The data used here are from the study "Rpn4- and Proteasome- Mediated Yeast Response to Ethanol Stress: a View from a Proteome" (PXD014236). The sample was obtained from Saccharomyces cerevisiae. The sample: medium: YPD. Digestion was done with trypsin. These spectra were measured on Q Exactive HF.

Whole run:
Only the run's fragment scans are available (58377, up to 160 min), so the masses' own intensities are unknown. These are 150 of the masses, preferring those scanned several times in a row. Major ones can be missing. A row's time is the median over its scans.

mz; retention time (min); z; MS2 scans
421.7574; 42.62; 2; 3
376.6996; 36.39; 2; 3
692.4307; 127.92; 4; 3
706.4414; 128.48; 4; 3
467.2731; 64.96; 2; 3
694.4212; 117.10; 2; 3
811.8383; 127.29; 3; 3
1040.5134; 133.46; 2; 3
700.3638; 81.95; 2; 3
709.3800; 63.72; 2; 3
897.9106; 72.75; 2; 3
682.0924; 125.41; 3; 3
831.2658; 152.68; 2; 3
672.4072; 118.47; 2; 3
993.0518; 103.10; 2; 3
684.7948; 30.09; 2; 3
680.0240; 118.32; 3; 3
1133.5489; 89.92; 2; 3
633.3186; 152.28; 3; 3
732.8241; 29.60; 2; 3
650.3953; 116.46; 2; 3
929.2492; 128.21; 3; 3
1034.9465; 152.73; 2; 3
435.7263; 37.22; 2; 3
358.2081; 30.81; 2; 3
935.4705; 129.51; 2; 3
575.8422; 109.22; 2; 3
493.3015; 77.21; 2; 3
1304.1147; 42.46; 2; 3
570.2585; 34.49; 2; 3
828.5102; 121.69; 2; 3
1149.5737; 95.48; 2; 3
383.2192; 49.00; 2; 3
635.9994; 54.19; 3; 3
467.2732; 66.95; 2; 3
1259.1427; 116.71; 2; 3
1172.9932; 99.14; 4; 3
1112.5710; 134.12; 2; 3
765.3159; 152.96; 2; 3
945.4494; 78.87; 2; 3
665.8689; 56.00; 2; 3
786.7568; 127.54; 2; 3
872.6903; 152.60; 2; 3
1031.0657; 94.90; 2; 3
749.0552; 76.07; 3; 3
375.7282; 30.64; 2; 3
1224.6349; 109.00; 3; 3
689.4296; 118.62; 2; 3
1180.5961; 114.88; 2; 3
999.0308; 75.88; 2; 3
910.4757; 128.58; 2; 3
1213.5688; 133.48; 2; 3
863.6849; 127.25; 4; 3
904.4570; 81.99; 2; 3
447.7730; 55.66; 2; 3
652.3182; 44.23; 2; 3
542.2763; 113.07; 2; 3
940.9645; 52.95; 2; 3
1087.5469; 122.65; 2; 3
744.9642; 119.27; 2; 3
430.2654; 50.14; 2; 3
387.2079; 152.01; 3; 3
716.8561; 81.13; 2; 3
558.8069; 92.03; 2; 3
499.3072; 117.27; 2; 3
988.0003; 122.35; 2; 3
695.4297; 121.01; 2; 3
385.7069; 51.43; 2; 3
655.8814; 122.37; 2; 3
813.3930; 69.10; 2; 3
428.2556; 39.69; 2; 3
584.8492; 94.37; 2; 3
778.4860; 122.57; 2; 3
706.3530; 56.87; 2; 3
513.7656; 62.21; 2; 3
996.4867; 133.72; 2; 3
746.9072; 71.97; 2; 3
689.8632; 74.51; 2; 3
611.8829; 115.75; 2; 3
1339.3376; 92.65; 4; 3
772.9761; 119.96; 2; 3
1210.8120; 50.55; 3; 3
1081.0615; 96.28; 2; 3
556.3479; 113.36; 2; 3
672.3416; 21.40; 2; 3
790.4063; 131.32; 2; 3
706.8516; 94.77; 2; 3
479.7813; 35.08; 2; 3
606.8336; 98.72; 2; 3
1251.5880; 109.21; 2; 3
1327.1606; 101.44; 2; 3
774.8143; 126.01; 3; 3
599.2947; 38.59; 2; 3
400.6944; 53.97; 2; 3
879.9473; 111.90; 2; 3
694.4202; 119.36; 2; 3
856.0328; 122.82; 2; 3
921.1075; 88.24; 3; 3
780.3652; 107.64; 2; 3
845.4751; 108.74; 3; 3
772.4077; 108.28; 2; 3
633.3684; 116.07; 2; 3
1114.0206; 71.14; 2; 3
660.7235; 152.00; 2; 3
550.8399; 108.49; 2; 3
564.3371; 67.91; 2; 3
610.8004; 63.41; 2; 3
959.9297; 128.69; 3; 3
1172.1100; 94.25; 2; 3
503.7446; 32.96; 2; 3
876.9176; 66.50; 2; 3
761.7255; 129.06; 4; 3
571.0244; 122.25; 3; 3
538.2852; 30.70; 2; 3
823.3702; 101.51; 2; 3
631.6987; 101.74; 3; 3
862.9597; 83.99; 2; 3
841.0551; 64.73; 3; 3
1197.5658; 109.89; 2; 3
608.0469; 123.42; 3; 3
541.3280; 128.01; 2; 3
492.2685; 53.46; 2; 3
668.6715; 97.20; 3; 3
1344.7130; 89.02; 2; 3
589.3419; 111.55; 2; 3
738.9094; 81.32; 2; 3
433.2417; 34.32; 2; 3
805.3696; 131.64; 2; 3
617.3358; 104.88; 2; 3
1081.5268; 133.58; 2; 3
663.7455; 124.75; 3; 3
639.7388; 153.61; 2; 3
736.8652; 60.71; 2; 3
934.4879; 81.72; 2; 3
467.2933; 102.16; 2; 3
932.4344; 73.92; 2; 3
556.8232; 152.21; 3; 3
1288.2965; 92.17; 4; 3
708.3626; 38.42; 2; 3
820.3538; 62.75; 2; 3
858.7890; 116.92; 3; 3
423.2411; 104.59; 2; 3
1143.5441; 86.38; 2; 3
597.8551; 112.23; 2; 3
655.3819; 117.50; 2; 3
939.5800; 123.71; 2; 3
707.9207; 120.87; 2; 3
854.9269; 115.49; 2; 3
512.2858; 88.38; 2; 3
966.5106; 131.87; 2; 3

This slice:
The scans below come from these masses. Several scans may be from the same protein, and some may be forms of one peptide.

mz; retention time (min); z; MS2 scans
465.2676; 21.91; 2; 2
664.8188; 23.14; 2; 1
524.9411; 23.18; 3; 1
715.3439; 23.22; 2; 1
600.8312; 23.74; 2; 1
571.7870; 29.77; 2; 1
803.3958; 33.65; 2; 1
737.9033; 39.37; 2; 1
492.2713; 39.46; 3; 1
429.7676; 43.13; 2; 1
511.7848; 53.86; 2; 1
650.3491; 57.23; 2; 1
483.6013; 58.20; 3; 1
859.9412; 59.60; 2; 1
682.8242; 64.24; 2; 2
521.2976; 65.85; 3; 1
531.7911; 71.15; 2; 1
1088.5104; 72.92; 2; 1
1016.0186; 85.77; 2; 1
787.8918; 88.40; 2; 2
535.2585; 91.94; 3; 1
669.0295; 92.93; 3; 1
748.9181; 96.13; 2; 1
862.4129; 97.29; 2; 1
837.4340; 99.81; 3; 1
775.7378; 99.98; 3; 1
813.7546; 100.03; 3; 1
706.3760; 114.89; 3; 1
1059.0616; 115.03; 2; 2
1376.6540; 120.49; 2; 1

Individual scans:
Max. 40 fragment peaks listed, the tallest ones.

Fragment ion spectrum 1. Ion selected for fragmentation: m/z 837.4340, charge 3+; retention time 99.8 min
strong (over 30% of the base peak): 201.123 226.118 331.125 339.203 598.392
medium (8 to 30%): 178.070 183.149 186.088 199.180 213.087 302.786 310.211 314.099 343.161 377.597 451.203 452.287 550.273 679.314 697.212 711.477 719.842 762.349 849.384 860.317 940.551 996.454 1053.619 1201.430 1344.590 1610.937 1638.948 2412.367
Best candidate: ANAHGVETSFTNDLLNDLPQLIK [90%]
Protein: Cystathionine gamma-lyase (CYS3, P31373)
Fragment ions: 598.392 -> y5; 339.203 -> internal-LPQ; 331.125 -> internal-TND; 1053.619 -> y9; 679.314 -> b7; 343.161 -> internal-NDL; 996.454 -> b10-H2O; 452.287 -> internal-LPQL; 451.203 -> b5; 849.384 -> b9-H2O; 1344.590 -> b13; 550.273 -> b6; 762.349 -> b8-H2O; 711.477 -> y6; 940.551 -> y8; 186.088 -> b2

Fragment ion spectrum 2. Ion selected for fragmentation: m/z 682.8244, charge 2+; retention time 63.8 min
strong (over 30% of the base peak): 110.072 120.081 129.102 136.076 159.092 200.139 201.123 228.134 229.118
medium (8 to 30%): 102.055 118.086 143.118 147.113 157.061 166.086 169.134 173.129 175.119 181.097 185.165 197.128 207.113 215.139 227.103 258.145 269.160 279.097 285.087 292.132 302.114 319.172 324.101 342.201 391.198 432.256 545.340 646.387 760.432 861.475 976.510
Best candidate: SDWDTNTIIGSR [99%]
Protein: Multiprotein-bridging factor 1 (MBF1, O14467)
Fragment ions: 159.092 -> imm W; 861.475 -> y8; 976.510 -> y9; 319.172 -> y3; 432.256 -> y4; 175.119 -> y1; 258.145 -> internal-IGS; 760.432 -> y7; 646.387 -> y6; 545.340 -> y5

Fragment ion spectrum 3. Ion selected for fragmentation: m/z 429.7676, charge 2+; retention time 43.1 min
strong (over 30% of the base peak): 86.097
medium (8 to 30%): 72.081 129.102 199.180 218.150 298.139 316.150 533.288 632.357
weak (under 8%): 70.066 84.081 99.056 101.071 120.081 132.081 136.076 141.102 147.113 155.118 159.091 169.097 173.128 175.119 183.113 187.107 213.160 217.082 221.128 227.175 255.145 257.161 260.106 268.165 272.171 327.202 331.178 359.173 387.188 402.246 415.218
Best candidate: LLVSEVAK [95%]
Protein: Proteasome subunit alpha type-2 (PRE8, P23639)
Fragment ions: 86.097 -> imm L/I; 199.180 -> a2; 533.288 -> y5; 72.081 -> imm V; 316.150 -> internal-VSE; 218.150 -> y2; 298.139 -> internal-VSE-H2O; 632.357 -> y6; 129.102 -> y1-H2O; 147.113 -> y1; 227.175 -> b2; 217.082 -> internal-SE; 84.081 -> imm K-NH3; 387.188 -> internal-SEVA; 187.107 -> internal-VS; 169.097 -> internal-VS-H2O; 213.160 -> internal-LV; 415.218 -> internal-VSEV

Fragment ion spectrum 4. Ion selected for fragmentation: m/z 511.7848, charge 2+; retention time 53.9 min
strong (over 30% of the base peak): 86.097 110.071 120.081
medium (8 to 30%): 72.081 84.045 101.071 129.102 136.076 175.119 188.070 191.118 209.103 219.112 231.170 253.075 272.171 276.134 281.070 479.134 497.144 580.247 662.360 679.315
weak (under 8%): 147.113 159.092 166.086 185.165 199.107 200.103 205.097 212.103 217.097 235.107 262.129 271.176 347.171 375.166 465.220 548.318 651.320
Best candidate: HAAGQDVILV [99%]
Protein: Cystathionine gamma-lyase (CYS3, P31373)
Fragment ions: 86.097 -> imm L/I; 110.071 -> imm H; 580.247 -> b6; 101.071 -> imm Q; 72.081 -> imm V; 679.315 -> b7; 209.103 -> b2; 231.170 -> y2; 84.045 -> imm Q-NH3; 651.320 -> a7; 200.103 -> internal-AAG; 465.220 -> b5; 262.129 -> b3-H2O

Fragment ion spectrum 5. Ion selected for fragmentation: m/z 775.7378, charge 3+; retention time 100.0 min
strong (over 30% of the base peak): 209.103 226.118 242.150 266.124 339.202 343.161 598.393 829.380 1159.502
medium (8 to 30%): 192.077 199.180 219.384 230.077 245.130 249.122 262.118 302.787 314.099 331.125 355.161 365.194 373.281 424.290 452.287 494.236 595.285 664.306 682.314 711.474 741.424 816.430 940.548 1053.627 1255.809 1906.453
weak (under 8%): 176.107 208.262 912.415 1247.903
Against scan 1, the neutral mass is about 185.09 Da lighter. The peaks in common include scan 1's y5, y6, y8 and y9. Shifted by that mass: scan 1's b6 to 365.194 (b4 here), b7 to 494.236 (b5 here), b13 to 1159.502 (b11 here).
Best candidate: AHGVETSFTNDLLNDLPQLIK [99%]
Protein: Cystathionine gamma-lyase (CYS3, P31373)
Fragment ions: 598.393 -> y5; 339.202 -> internal-LPQ; 226.118 -> internal-PQ; 209.103 -> b2; 1159.502 -> b11; 242.150 -> internal-QL; 266.124 -> b3; 343.161 -> internal-NDL; 829.380 -> b8; 494.236 -> b5; 711.474 -> y6; 940.548 -> y8; 452.287 -> internal-LPQL; 230.077 -> internal-ND; 331.125 -> internal-TND; 664.306 -> b7-H2O; 365.194 -> b4; 1053.627 -> y9; 682.314 -> b7; 595.285 -> b6; 373.281 -> y3; 249.122 -> internal-FT; 912.415 -> b9-H2O

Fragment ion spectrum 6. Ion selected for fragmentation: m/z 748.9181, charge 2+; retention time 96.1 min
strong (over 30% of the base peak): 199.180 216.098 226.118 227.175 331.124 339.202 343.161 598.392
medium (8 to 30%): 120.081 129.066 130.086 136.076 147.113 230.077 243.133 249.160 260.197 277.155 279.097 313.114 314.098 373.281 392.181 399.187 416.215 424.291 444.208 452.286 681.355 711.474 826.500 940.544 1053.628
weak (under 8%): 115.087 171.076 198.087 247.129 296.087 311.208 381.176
Against scan 5, this peptide measures about 828.37 Da lighter. Shared peaks include that scan's y3, y5, y6, y8 and y9. Shifted by that mass: that scan's b11 to 331.124 (b3 here).
Best candidate: TNDLLNDLPQLIK [99%]
Protein: Cystathionine gamma-lyase (CYS3, P31373)
Fragment ions: 331.124 -> b3; 227.175 -> internal-LL; 339.202 -> internal-LPQ; 598.392 -> y5; 226.118 -> internal-PQ; 199.180 -> internal-LL-CO; 216.098 -> b2; 343.161 -> internal-NDL; 452.286 -> internal-LPQL; 314.098 -> b3-NH3; 230.077 -> internal-ND; 373.281 -> y3; 147.113 -> y1; 711.474 -> y6; 940.544 -> y8; 313.114 -> b3-H2O; 130.086 -> y1-NH3; 444.208 -> b4; 260.197 -> y2; 1053.628 -> y9; 826.500 -> y7; 416.215 -> a4; 198.087 -> b2-H2O

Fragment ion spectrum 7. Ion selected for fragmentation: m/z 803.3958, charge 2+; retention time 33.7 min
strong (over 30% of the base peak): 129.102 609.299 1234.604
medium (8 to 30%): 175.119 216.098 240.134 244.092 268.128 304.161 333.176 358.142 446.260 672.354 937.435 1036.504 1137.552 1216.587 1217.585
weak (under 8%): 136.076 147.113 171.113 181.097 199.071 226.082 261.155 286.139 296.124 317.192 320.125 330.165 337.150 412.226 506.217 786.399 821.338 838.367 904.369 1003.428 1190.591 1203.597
Best candidate: NEKPTVVNDYEAAR [99%]
Protein: Multiprotein-bridging factor 1 (MBF1, O14467)
Fragment ions: 1234.604 -> y11; 609.299 -> y5; 937.435 -> y8; 1137.552 -> y10; 216.098 -> a2; 175.119 -> y1; 1036.504 -> y9; 1217.585 -> y11-NH3; 1216.587 -> y11-H2O; 244.092 -> b2; 226.082 -> b2-H2O; 317.192 -> y3; 838.367 -> y7; 821.338 -> y7-NH3; 136.076 -> imm Y

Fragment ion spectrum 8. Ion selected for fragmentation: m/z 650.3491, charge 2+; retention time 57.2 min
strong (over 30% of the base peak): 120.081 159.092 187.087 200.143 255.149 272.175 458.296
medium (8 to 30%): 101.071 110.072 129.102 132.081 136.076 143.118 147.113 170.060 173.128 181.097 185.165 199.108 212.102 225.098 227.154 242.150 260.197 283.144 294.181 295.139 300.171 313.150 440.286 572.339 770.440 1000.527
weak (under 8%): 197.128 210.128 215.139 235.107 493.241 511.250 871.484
Best candidate: WIETPTNPTLK [99%]
Protein: Cystathionine gamma-lyase (CYS3, P31373)
Fragment ions: 272.175 -> a2; 159.092 -> imm W; 458.296 -> y4; 770.440 -> y7; 129.102 -> y1-H2O; 295.139 -> internal-PTN-H2O; 313.150 -> internal-PTN; 147.113 -> y1; 1000.527 -> y9; 260.197 -> y2; 300.171 -> b2; 572.339 -> y5; 440.286 -> y4-H2O; 871.484 -> y8; 511.250 -> internal-PTNPT

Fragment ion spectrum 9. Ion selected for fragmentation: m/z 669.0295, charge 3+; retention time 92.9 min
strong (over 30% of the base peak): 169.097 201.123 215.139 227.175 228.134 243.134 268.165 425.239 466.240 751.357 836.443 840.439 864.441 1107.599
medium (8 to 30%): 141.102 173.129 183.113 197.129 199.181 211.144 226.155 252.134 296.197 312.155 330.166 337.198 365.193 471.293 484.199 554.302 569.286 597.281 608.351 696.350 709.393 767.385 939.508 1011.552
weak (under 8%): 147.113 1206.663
Best candidate: GGIESLLEVPAVMTHGGIPK [90%]
Protein: Cystathionine gamma-lyase (CYS3, P31373)
Fragment ions: 1107.599 -> y11; 840.439 -> y8; 228.134 -> b3; 268.165 -> internal-VPA; 330.166 -> internal-IES; 365.193 -> internal-HGGI; 312.155 -> internal-IES-H2O; 709.393 -> y7; 471.293 -> y5; 608.351 -> y6; 554.302 -> y11 2+; 226.155 -> y2-H2O; 939.508 -> y9; 147.113 -> y1; 1206.663 -> y12

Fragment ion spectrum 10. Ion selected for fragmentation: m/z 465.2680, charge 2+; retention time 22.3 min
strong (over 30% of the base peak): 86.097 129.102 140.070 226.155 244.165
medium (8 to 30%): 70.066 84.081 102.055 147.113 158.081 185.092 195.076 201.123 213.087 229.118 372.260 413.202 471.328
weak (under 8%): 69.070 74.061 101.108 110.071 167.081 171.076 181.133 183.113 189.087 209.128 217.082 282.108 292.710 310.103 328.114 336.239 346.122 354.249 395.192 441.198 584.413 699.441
Best candidate: ETDIVKPK [99%]
Protein: Multiprotein-bridging factor 1 (MBF1, O14467)
Fragment ions: 244.165 -> y2; 129.102 -> y1-H2O; 86.097 -> imm L/I; 226.155 -> y2-H2O; 84.081 -> imm K-NH3; 201.123 -> internal-DI-CO; 372.260 -> y3; 471.328 -> y4; 147.113 -> y1; 229.118 -> internal-DI; 70.066 -> imm P; 102.055 -> a1; 213.087 -> b2-H2O; 74.061 -> imm T; 328.114 -> b3-H2O; 584.413 -> y5; 354.249 -> y3-H2O; 699.441 -> y6; 217.082 -> internal-TD; 441.198 -> b4-H2O; 101.108 -> imm K; 346.122 -> b3; 189.087 -> internal-TD-CO; 292.710 -> y5 2+

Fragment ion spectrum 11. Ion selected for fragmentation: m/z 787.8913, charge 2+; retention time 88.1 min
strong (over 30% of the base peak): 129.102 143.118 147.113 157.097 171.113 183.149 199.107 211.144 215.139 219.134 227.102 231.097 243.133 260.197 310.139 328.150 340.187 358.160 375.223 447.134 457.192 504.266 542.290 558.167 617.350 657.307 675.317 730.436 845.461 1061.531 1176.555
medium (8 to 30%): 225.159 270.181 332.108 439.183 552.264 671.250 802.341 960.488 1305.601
Best candidate: VGIEDTDDLLEDIK [99%]
Protein: Cystathionine gamma-lyase (CYS3, P31373)
Fragment ions: 260.197 -> y2; 147.113 -> y1; 129.102 -> a2; 358.160 -> internal-IED; 504.266 -> y4; 375.223 -> y3; 617.350 -> y5; 447.134 -> internal-DTDD; 845.461 -> y7; 1061.531 -> y9; 1176.555 -> y10; 730.436 -> y6; 157.097 -> b2; 960.488 -> y8; 332.108 -> internal-DTD; 1305.601 -> y11; 270.181 -> b3

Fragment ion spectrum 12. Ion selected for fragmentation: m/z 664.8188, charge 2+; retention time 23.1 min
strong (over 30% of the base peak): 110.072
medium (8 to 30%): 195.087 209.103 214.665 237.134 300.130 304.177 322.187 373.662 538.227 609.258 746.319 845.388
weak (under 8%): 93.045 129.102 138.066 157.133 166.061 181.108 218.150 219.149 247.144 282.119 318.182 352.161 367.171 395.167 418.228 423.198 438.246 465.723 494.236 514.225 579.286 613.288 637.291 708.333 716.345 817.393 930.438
Best candidate: AIHAGEHVDVHGS [99%]
Protein: Cystathionine gamma-lyase (CYS3, P31373)
Fragment ions: 110.072 -> imm H; 322.187 -> b3; 300.130 -> y3; 237.134 -> internal-HV; 304.177 -> b3-H2O; 209.103 -> internal-HA; 195.087 -> internal-HG; 395.167 -> internal-HAGE; 157.133 -> a2; 352.161 -> internal-HVD; 930.438 -> b9; 579.286 -> b6; 282.119 -> y3-H2O; 181.108 -> internal-HA-CO; 465.723 -> b9 2+; 514.225 -> y5; 423.198 -> internal-GEHV; 613.288 -> y6; 716.345 -> b7

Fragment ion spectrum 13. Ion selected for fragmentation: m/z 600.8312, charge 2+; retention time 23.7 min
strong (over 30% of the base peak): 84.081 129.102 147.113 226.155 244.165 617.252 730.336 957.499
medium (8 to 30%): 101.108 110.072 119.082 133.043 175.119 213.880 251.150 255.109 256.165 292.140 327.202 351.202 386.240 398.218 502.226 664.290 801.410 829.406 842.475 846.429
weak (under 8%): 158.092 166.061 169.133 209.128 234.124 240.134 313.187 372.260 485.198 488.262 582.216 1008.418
Against scan 10, the neutral mass is about 271.13 Da heavier. Recurring here: that scan's y1, y2 and y3. Shifted by that mass: that scan's b3 to 617.252 (b5 here).
Best candidate: DRETDIVKPK [99%]
Protein: Multiprotein-bridging factor 1 (MBF1, O14467)
Fragment ions: 129.102 -> y1-H2O; 244.165 -> y2; 617.252 -> b5; 84.081 -> imm K-NH3; 957.499 -> b8; 147.113 -> y1; 226.155 -> y2-H2O; 730.336 -> b6; 801.410 -> a7; 829.406 -> b7; 255.109 -> b2-NH3; 502.226 -> b4; 101.108 -> imm K; 485.198 -> b4-NH3; 372.260 -> y3

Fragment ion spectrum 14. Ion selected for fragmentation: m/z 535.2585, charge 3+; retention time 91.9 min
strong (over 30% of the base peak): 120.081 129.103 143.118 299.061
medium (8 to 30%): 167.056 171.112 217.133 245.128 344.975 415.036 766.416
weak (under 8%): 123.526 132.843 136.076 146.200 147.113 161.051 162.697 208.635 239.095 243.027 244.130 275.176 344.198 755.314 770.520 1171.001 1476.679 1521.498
Best candidate: unidentified

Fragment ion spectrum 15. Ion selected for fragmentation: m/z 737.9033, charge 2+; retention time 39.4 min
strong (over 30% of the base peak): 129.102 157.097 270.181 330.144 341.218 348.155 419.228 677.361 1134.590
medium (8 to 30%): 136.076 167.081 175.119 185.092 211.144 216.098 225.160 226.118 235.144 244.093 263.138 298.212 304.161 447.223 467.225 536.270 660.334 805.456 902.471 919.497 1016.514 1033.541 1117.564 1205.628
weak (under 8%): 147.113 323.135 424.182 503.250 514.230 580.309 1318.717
Best candidate: GVLATNNKPLYER [99%]
Protein: Cystathionine gamma-lyase (CYS3, P31373)
Fragment ions: 677.361 -> y5; 129.102 -> a2; 341.218 -> b4; 270.181 -> b3; 157.097 -> b2; 1134.590 -> y9; 175.119 -> y1; 136.076 -> imm Y; 1205.628 -> y10; 1033.541 -> y8; 805.456 -> y6; 919.497 -> y7; 216.098 -> internal-TN; 1016.514 -> y8-NH3; 660.334 -> y5-NH3; 467.225 -> y3; 304.161 -> y2; 902.471 -> y7-NH3; 1117.564 -> y9-NH3; 211.144 -> internal-PL; 1318.717 -> y11; 503.250 -> internal-PLYE; 580.309 -> y4

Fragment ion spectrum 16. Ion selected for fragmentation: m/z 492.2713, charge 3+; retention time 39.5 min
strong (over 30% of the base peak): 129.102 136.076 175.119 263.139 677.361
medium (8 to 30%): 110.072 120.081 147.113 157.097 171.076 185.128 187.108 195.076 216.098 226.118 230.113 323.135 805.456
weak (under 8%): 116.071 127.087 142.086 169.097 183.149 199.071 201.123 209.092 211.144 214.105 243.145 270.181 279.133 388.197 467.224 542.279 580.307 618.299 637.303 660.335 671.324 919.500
Same neutral mass as scan 15, in a different charge state and at about the same time. Recurring here: that scan's b2, b3, y1, y3, y4, y5, y6 and y7.
Best candidate: GVLATNNKPLYER [99%]
Protein: Cystathionine gamma-lyase (CYS3, P31373)
Fragment ions: 129.102 -> a2; 677.361 -> y5; 136.076 -> imm Y; 175.119 -> y1; 157.097 -> b2; 216.098 -> internal-TN; 805.456 -> y6; 185.128 -> internal-LA; 211.144 -> internal-PL; 467.224 -> y3; 919.500 -> y7; 660.335 -> y5-NH3; 243.145 -> internal-NK; 580.307 -> y4; 183.149 -> internal-PL-CO; 270.181 -> b3

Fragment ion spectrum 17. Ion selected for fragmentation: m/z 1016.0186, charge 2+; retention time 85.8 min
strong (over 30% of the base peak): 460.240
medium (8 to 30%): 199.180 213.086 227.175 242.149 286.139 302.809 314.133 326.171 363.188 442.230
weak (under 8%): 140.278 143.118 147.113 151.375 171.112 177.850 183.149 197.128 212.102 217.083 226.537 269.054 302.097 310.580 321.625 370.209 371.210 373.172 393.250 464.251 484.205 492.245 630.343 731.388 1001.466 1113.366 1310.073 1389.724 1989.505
Best candidate: IIGDENPDLLGYTGIPTDK [90%]
Protein: Proteasome subunit alpha type-2 (PRE8, P23639)
Fragment ions: 460.240 -> y4; 326.171 -> internal-PDL; 199.180 -> a2; 363.188 -> y3; 213.086 -> internal-PD; 227.175 -> b2; 442.230 -> y4-H2O; 314.133 -> internal-PTD; 286.139 -> internal-IGD; 147.113 -> y1; 171.112 -> internal-IG; 302.097 -> internal-GDE; 1389.724 -> y13; 143.118 -> internal-IG-CO; 212.102 -> internal-NP; 217.083 -> internal-TD; 630.343 -> y6; 731.388 -> y7

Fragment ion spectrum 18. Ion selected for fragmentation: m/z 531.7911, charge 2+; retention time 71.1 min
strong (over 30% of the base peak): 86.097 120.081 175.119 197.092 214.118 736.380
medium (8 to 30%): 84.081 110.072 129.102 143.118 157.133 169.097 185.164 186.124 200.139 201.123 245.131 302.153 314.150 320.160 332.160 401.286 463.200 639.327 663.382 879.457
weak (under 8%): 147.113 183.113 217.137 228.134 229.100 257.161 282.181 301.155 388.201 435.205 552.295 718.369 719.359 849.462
Best candidate: VNIPSFMVR [99%]
Protein: Small ribosomal subunit protein uS4A (RPS9A, O13516) (or a close relative)
Fragment ions: 214.118 -> b2; 86.097 -> imm L/I; 736.380 -> y6; 175.119 -> y1; 120.081 -> imm F; 197.092 -> b2-NH3; 639.327 -> y5; 332.160 -> internal-PSF; 186.124 -> a2; 314.150 -> internal-PSF-H2O; 200.139 -> internal-NI-CO; 463.200 -> internal-PSFM; 719.359 -> y6-NH3; 552.295 -> y4; 257.161 -> y2-NH3; 388.201 -> y3-NH3; 228.134 -> internal-NI; 849.462 -> y7; 718.369 -> y6-H2O

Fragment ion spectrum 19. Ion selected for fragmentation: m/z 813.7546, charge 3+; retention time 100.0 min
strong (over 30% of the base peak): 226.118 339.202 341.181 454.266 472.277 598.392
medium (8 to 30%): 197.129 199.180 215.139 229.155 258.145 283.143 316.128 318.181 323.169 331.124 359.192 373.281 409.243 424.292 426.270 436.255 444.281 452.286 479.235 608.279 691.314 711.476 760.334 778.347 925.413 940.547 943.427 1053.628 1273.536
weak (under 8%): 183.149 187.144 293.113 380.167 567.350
Relative to scan 1, the neutral mass is about 71.04 Da lighter. Recurring here: that scan's y5, y6, y8 and y9. Shifted by that mass: that scan's b5 to 380.167 (b4 here), b6 to 479.235 (b5 here), b7 to 608.279 (b6 here), b13 to 1273.536 (b12 here).
Best candidate: NAHGVETSFTNDLLNDLPQLIK [90%]
Protein: Cystathionine gamma-lyase (CYS3, P31373)
Fragment ions: 598.392 -> y5; 339.202 -> internal-LPQ; 940.547 -> y8; 1053.628 -> y9; 778.347 -> b8-H2O; 925.413 -> b9-H2O; 479.235 -> b5; 711.476 -> y6; 608.279 -> b6; 331.124 -> internal-TND; 1273.536 -> b12; 373.281 -> y3; 452.286 -> internal-LPQL; 691.314 -> b7-H2O; 943.427 -> b9; 380.167 -> b4; 187.144 -> y3 2+

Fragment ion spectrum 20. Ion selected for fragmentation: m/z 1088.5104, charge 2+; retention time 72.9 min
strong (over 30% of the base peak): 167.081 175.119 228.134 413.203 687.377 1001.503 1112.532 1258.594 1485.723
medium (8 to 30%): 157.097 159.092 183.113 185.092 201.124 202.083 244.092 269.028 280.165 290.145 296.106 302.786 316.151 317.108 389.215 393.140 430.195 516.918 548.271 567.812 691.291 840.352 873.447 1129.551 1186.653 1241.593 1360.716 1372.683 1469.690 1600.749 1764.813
Best candidate: PSLDYDNLEQGAGEANIVDR [99%]
Protein: Phospholipid-transporting ATPase DNF1 (DNF1, P32660)
Fragment ions: 1001.503 -> y10; 413.203 -> b4; 175.119 -> y1; 1258.594 -> y12; 687.377 -> y6; 1112.532 -> y11-NH3; 1485.723 -> y14; 167.081 -> b2-H2O; 228.134 -> internal-NL; 1600.749 -> y15; 1129.551 -> y11; 185.092 -> b2; 691.291 -> b6; 280.165 -> b3-H2O; 201.124 -> internal-SL; 393.140 -> internal-YDN; 873.447 -> y8; 1241.593 -> y12-NH3; 157.097 -> a2; 183.113 -> internal-SL-H2O; 389.215 -> y3; 290.145 -> y2; 316.151 -> internal-SLD

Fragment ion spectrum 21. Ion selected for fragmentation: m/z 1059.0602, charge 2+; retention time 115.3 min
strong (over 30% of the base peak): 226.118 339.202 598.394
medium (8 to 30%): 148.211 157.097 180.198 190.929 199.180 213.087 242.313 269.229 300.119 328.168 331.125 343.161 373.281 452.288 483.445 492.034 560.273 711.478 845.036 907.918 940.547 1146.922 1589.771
Against scan 5, this peptide measures about 208.09 Da lighter. Shared peaks include scan 5's y3, y5, y6 and y8.
Best candidate: GVETSFTNDLLNDLPQLIK [90%]
Protein: Cystathionine gamma-lyase (CYS3, P31373)
Fragment ions: 598.394 -> y5; 339.202 -> internal-LPQ; 452.288 -> internal-LPQL; 157.097 -> b2; 711.478 -> y6; 343.161 -> internal-NDL; 331.125 -> internal-TND; 940.547 -> y8; 373.281 -> y3

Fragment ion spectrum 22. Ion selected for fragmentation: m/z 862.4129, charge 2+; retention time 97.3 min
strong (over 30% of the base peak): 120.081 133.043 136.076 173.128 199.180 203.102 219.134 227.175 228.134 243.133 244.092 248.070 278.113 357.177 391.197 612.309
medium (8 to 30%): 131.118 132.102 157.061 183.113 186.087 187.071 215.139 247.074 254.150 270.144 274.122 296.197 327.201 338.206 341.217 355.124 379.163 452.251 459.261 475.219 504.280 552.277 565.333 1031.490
Best candidate: LIYNLEDQGGELC(cam)SL [85%]
Protein: Histidine--tRNA ligase, mitochondrial (HTS1, P07263)
Fragment ions: 219.134 -> y2; 199.180 -> a2; 136.076 -> imm Y; 391.197 -> internal-IYN; 227.175 -> b2; 357.177 -> internal-NLE; 244.092 -> internal-GGE; 133.043 -> imm C(cam); 379.163 -> y3; 132.102 -> y1; 504.280 -> b4

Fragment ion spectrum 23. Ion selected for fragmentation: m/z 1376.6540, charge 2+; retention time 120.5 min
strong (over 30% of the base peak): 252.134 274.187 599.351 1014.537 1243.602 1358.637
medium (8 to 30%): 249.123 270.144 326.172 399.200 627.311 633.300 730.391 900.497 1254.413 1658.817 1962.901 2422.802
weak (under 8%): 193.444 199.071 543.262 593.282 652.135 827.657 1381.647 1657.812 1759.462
Best candidate: DIPATFFSSEWIDNDNGLMPVEVR [90%]
Protein: PMA1 stabilization in the Golgi protein 1 (PSG1, P36081)
Fragment ions: 599.351 -> y5; 1243.602 -> y11; 274.187 -> y2; 1014.537 -> y9; 252.134 -> internal-PAT-H2O; 1358.637 -> y12; 730.391 -> y6; 270.144 -> internal-PAT; 326.172 -> b3; 627.311 -> b6-H2O; 900.497 -> y8; 1658.817 -> y14 M+1; 249.123 -> internal-TF; 1657.812 -> y14

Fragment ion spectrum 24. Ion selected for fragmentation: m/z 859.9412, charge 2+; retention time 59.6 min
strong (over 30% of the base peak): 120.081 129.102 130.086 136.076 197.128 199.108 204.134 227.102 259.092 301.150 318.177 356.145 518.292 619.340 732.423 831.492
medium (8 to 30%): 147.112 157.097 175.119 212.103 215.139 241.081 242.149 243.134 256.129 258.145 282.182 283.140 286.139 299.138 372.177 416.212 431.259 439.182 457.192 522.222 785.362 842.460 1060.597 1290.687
Best candidate: TTPEETTQVITSLNGK [99%]
Protein: RNA-binding protein PIN4 (PIN4, P34217)
Fragment ions: 356.145 -> internal-PEE; 130.086 -> y1-NH3; 129.102 -> y1-H2O; 619.340 -> y6; 301.150 -> y3-NH3; 318.177 -> y3; 732.423 -> y7; 518.292 -> y5; 204.134 -> y2; 831.492 -> y8; 147.112 -> y1; 457.192 -> internal-TPEE; 1060.597 -> y10; 431.259 -> y4; 1290.687 -> y12; 416.212 -> internal-TSLN

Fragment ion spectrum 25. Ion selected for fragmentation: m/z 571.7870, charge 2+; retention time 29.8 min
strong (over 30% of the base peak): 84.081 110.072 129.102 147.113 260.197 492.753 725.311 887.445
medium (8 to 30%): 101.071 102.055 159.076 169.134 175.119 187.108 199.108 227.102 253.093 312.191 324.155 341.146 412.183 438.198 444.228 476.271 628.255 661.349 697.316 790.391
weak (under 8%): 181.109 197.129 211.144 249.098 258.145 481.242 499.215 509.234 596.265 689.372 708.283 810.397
Best candidate: SAPPENASELK [99%]
Protein: Histidine--tRNA ligase, mitochondrial (HTS1, P07263)
Fragment ions: 129.102 -> y1-H2O; 147.113 -> y1; 84.081 -> imm K-NH3; 887.445 -> y8; 260.197 -> y2; 492.753 -> y9 2+; 444.228 -> y8 2+; 661.349 -> y6; 341.146 -> internal-PEN; 790.391 -> y7; 476.271 -> y4; 102.055 -> imm E; 628.255 -> internal-PENASE; 438.198 -> internal-PPEN; 412.183 -> internal-PENA; 324.155 -> internal-PPE; 159.076 -> b2; 596.265 -> b6; 509.234 -> internal-PPENA; 499.215 -> internal-PENAS

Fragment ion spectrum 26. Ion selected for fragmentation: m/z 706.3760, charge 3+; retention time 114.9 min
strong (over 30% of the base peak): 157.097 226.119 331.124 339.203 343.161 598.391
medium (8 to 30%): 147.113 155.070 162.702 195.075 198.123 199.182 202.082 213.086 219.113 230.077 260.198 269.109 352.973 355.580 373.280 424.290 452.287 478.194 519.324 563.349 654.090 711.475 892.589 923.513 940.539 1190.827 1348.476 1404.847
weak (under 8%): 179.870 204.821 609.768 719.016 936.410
Same neutral mass as scan 21, at another charge and at about the same time. The peaks in common include that scan's b2, y3, y5, y6 and y8.
Best candidate: GVETSFTNDLLNDLPQLIK [90%]
Protein: Cystathionine gamma-lyase (CYS3, P31373)
Fragment ions: 339.203 -> internal-LPQ; 598.391 -> y5; 331.124 -> internal-TND; 157.097 -> b2; 343.161 -> internal-NDL; 452.287 -> internal-LPQL; 147.113 -> y1; 711.475 -> y6; 940.539 -> y8; 373.280 -> y3; 260.198 -> y2; 923.513 -> y8-NH3; 478.194 -> internal-FTND

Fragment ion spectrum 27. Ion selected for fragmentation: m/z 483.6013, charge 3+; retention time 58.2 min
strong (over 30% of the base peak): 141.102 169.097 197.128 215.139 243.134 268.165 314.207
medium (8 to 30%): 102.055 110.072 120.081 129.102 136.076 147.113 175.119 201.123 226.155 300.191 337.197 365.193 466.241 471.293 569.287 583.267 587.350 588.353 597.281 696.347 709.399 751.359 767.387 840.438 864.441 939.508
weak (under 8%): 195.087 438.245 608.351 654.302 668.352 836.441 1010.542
Compared with scan 9, the neutral mass is about 556.28 Da lighter. The peaks in common include scan 9's y1, y5, y6, y7, y8 and y9.
Best candidate: LEVPAVMTHGGIPK [99%]
Protein: Cystathionine gamma-lyase (CYS3, P31373)
Fragment ions: 215.139 -> a2; 243.134 -> b2; 314.207 -> a3; 268.165 -> internal-VPA; 129.102 -> y1-H2O; 226.155 -> y2-H2O; 147.113 -> y1; 110.072 -> imm H; 365.193 -> internal-HGGI; 840.438 -> y8; 709.399 -> y7; 471.293 -> y5; 102.055 -> imm E; 939.508 -> y9; 1010.542 -> y10; 608.351 -> y6; 668.352 -> y13 2+

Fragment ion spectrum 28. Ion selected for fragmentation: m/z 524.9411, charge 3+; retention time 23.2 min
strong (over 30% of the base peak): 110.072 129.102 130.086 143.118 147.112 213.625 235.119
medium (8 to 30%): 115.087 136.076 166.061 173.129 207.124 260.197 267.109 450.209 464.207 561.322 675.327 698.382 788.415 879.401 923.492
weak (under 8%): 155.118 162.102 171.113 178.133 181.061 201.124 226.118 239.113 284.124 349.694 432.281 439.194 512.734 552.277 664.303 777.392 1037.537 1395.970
Best candidate: LSPHTNPQHETAIK [99%]
Protein: NGG1-interacting factor 3 (NIF3, P53081)
Fragment ions: 110.072 -> imm H; 235.119 -> internal-PH; 130.086 -> y1-NH3; 129.102 -> y1-H2O; 147.112 -> y1; 267.109 -> internal-HE; 173.129 -> a2; 698.382 -> y6; 561.322 -> y5; 207.124 -> internal-PH-CO; 260.197 -> y2; 450.209 -> internal-PHTN; 923.492 -> y8; 201.124 -> b2; 239.113 -> internal-HT; 432.281 -> y4; 226.118 -> internal-PQ; 664.303 -> internal-PQHETA; 439.194 -> internal-HETA; 1037.537 -> y9; 349.694 -> y6 2+

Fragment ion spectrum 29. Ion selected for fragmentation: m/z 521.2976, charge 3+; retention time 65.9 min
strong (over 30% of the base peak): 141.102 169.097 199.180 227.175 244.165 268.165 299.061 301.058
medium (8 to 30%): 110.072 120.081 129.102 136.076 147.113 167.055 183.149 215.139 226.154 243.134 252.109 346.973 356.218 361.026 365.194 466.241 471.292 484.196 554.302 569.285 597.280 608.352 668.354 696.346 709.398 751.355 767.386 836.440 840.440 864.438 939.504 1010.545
Against scan 27, the neutral mass is about 113.09 Da heavier. The peaks in common include that scan's y1, y5, y6, y7, y8, y9, y10 and y13 2+. Shifted by that mass: scan 27's b2 to 356.218 (b3 here).
Best candidate: LLEVPAVMTHGGIPK [99%]
Protein: Cystathionine gamma-lyase (CYS3, P31373)
Fragment ions: 199.180 -> a2; 244.165 -> y2; 227.175 -> b2; 268.165 -> internal-VPA; 129.102 -> y1-H2O; 110.072 -> imm H; 365.194 -> internal-HGGI; 147.113 -> y1; 709.398 -> y7; 840.440 -> y8; 226.154 -> y2-H2O; 471.292 -> y5; 939.504 -> y9; 356.218 -> b3; 1010.545 -> y10; 252.109 -> internal-HGG; 668.354 -> y13 2+; 608.352 -> y6; 554.302 -> y11 2+

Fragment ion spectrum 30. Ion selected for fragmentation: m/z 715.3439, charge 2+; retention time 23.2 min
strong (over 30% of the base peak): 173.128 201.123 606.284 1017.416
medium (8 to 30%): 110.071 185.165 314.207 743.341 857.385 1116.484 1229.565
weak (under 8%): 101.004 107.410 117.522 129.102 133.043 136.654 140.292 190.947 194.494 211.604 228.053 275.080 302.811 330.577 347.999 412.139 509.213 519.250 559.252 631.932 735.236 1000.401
Best candidate: TVIVC(cam)NHSNTER [99%]
Protein: NGG1-interacting factor 3 (NIF3, P53081)
Fragment ions: 173.128 -> a2; 201.123 -> b2; 1017.416 -> y8; 606.284 -> y5; 1116.484 -> y9; 743.341 -> y6; 314.207 -> b3; 857.385 -> y7; 110.071 -> imm H; 1229.565 -> y10; 133.043 -> imm C(cam); 509.213 -> y8 2+; 519.250 -> y4; 275.080 -> internal-C(cam)N; 412.139 -> internal-C(cam)NH

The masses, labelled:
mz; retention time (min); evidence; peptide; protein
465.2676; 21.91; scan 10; ETDIVKPK; MBF1
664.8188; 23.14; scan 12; AIHAGEHVDVHGS; CYS3
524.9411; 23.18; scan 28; LSPHTNPQHETAIK; NIF3
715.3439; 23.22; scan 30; TVIVC(cam)NHSNTER; NIF3
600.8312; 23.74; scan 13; DRETDIVKPK; MBF1
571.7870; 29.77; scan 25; SAPPENASELK; HTS1
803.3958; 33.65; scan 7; NEKPTVVNDYEAAR; MBF1
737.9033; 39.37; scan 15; GVLATNNKPLYER; CYS3
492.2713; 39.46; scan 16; GVLATNNKPLYER; CYS3
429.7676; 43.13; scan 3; LLVSEVAK; PRE8
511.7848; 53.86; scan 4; HAAGQDVILV; CYS3
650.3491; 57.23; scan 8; WIETPTNPTLK; CYS3
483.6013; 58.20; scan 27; LEVPAVMTHGGIPK; CYS3
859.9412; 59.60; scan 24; TTPEETTQVITSLNGK; PIN4
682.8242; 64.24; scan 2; SDWDTNTIIGSR; MBF1
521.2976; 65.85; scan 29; LLEVPAVMTHGGIPK; CYS3
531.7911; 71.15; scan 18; VNIPSFMVR; RPS9A (or a close relative)
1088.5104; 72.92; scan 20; PSLDYDNLEQGAGEANIVDR; DNF1
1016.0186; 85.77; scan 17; IIGDENPDLLGYTGIPTDK; PRE8
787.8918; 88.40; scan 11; VGIEDTDDLLEDIK; CYS3
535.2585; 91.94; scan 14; unassigned; -
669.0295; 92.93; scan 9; GGIESLLEVPAVMTHGGIPK; CYS3
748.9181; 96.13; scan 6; TNDLLNDLPQLIK; CYS3
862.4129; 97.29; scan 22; LIYNLEDQGGELC(cam)SL; HTS1
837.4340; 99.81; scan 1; ANAHGVETSFTNDLLNDLPQLIK; CYS3
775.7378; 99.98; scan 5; AHGVETSFTNDLLNDLPQLIK; CYS3
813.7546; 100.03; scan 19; NAHGVETSFTNDLLNDLPQLIK; CYS3
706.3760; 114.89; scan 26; GVETSFTNDLLNDLPQLIK; CYS3
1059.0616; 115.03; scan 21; GVETSFTNDLLNDLPQLIK; CYS3
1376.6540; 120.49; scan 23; DIPATFFSSEWIDNDNGLMPVEVR; PSG1

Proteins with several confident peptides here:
- Scans 1, 4, 5, 6, 8, 9, 11, 12, 15, 16, 19, 21, 26, 27 and 29: 13 peptides of Cystathionine gamma-lyase (CYS3, P31373). These scans cover residues 13-25, 115-137, 144-154, 168-177, 215-227, 337-356 and 373-386 of its 394 residues.
- Scans 2, 7, 10 and 13: 4 peptides of Multiprotein-bridging factor 1 (MBF1, O14467). These scans cover residues 2-13, 66-75 and 104-117 of its 151 residues.
- Scans 3 and 17: 2 peptides of Proteasome subunit alpha type-2 (PRE8, P23639). These scans cover residues 109-116 and 213-231 of its 250 residues.
- Scans 22 and 25: 2 peptides of Histidine--tRNA ligase, mitochondrial (HTS1, P07263). These scans cover residues 112-126 and 343-353 of its 546 residues.
- Scans 28 and 30: 2 peptides of NGG1-interacting factor 3 (NIF3, P53081). These scans cover residues 91-104 and 246-257 of its 288 residues.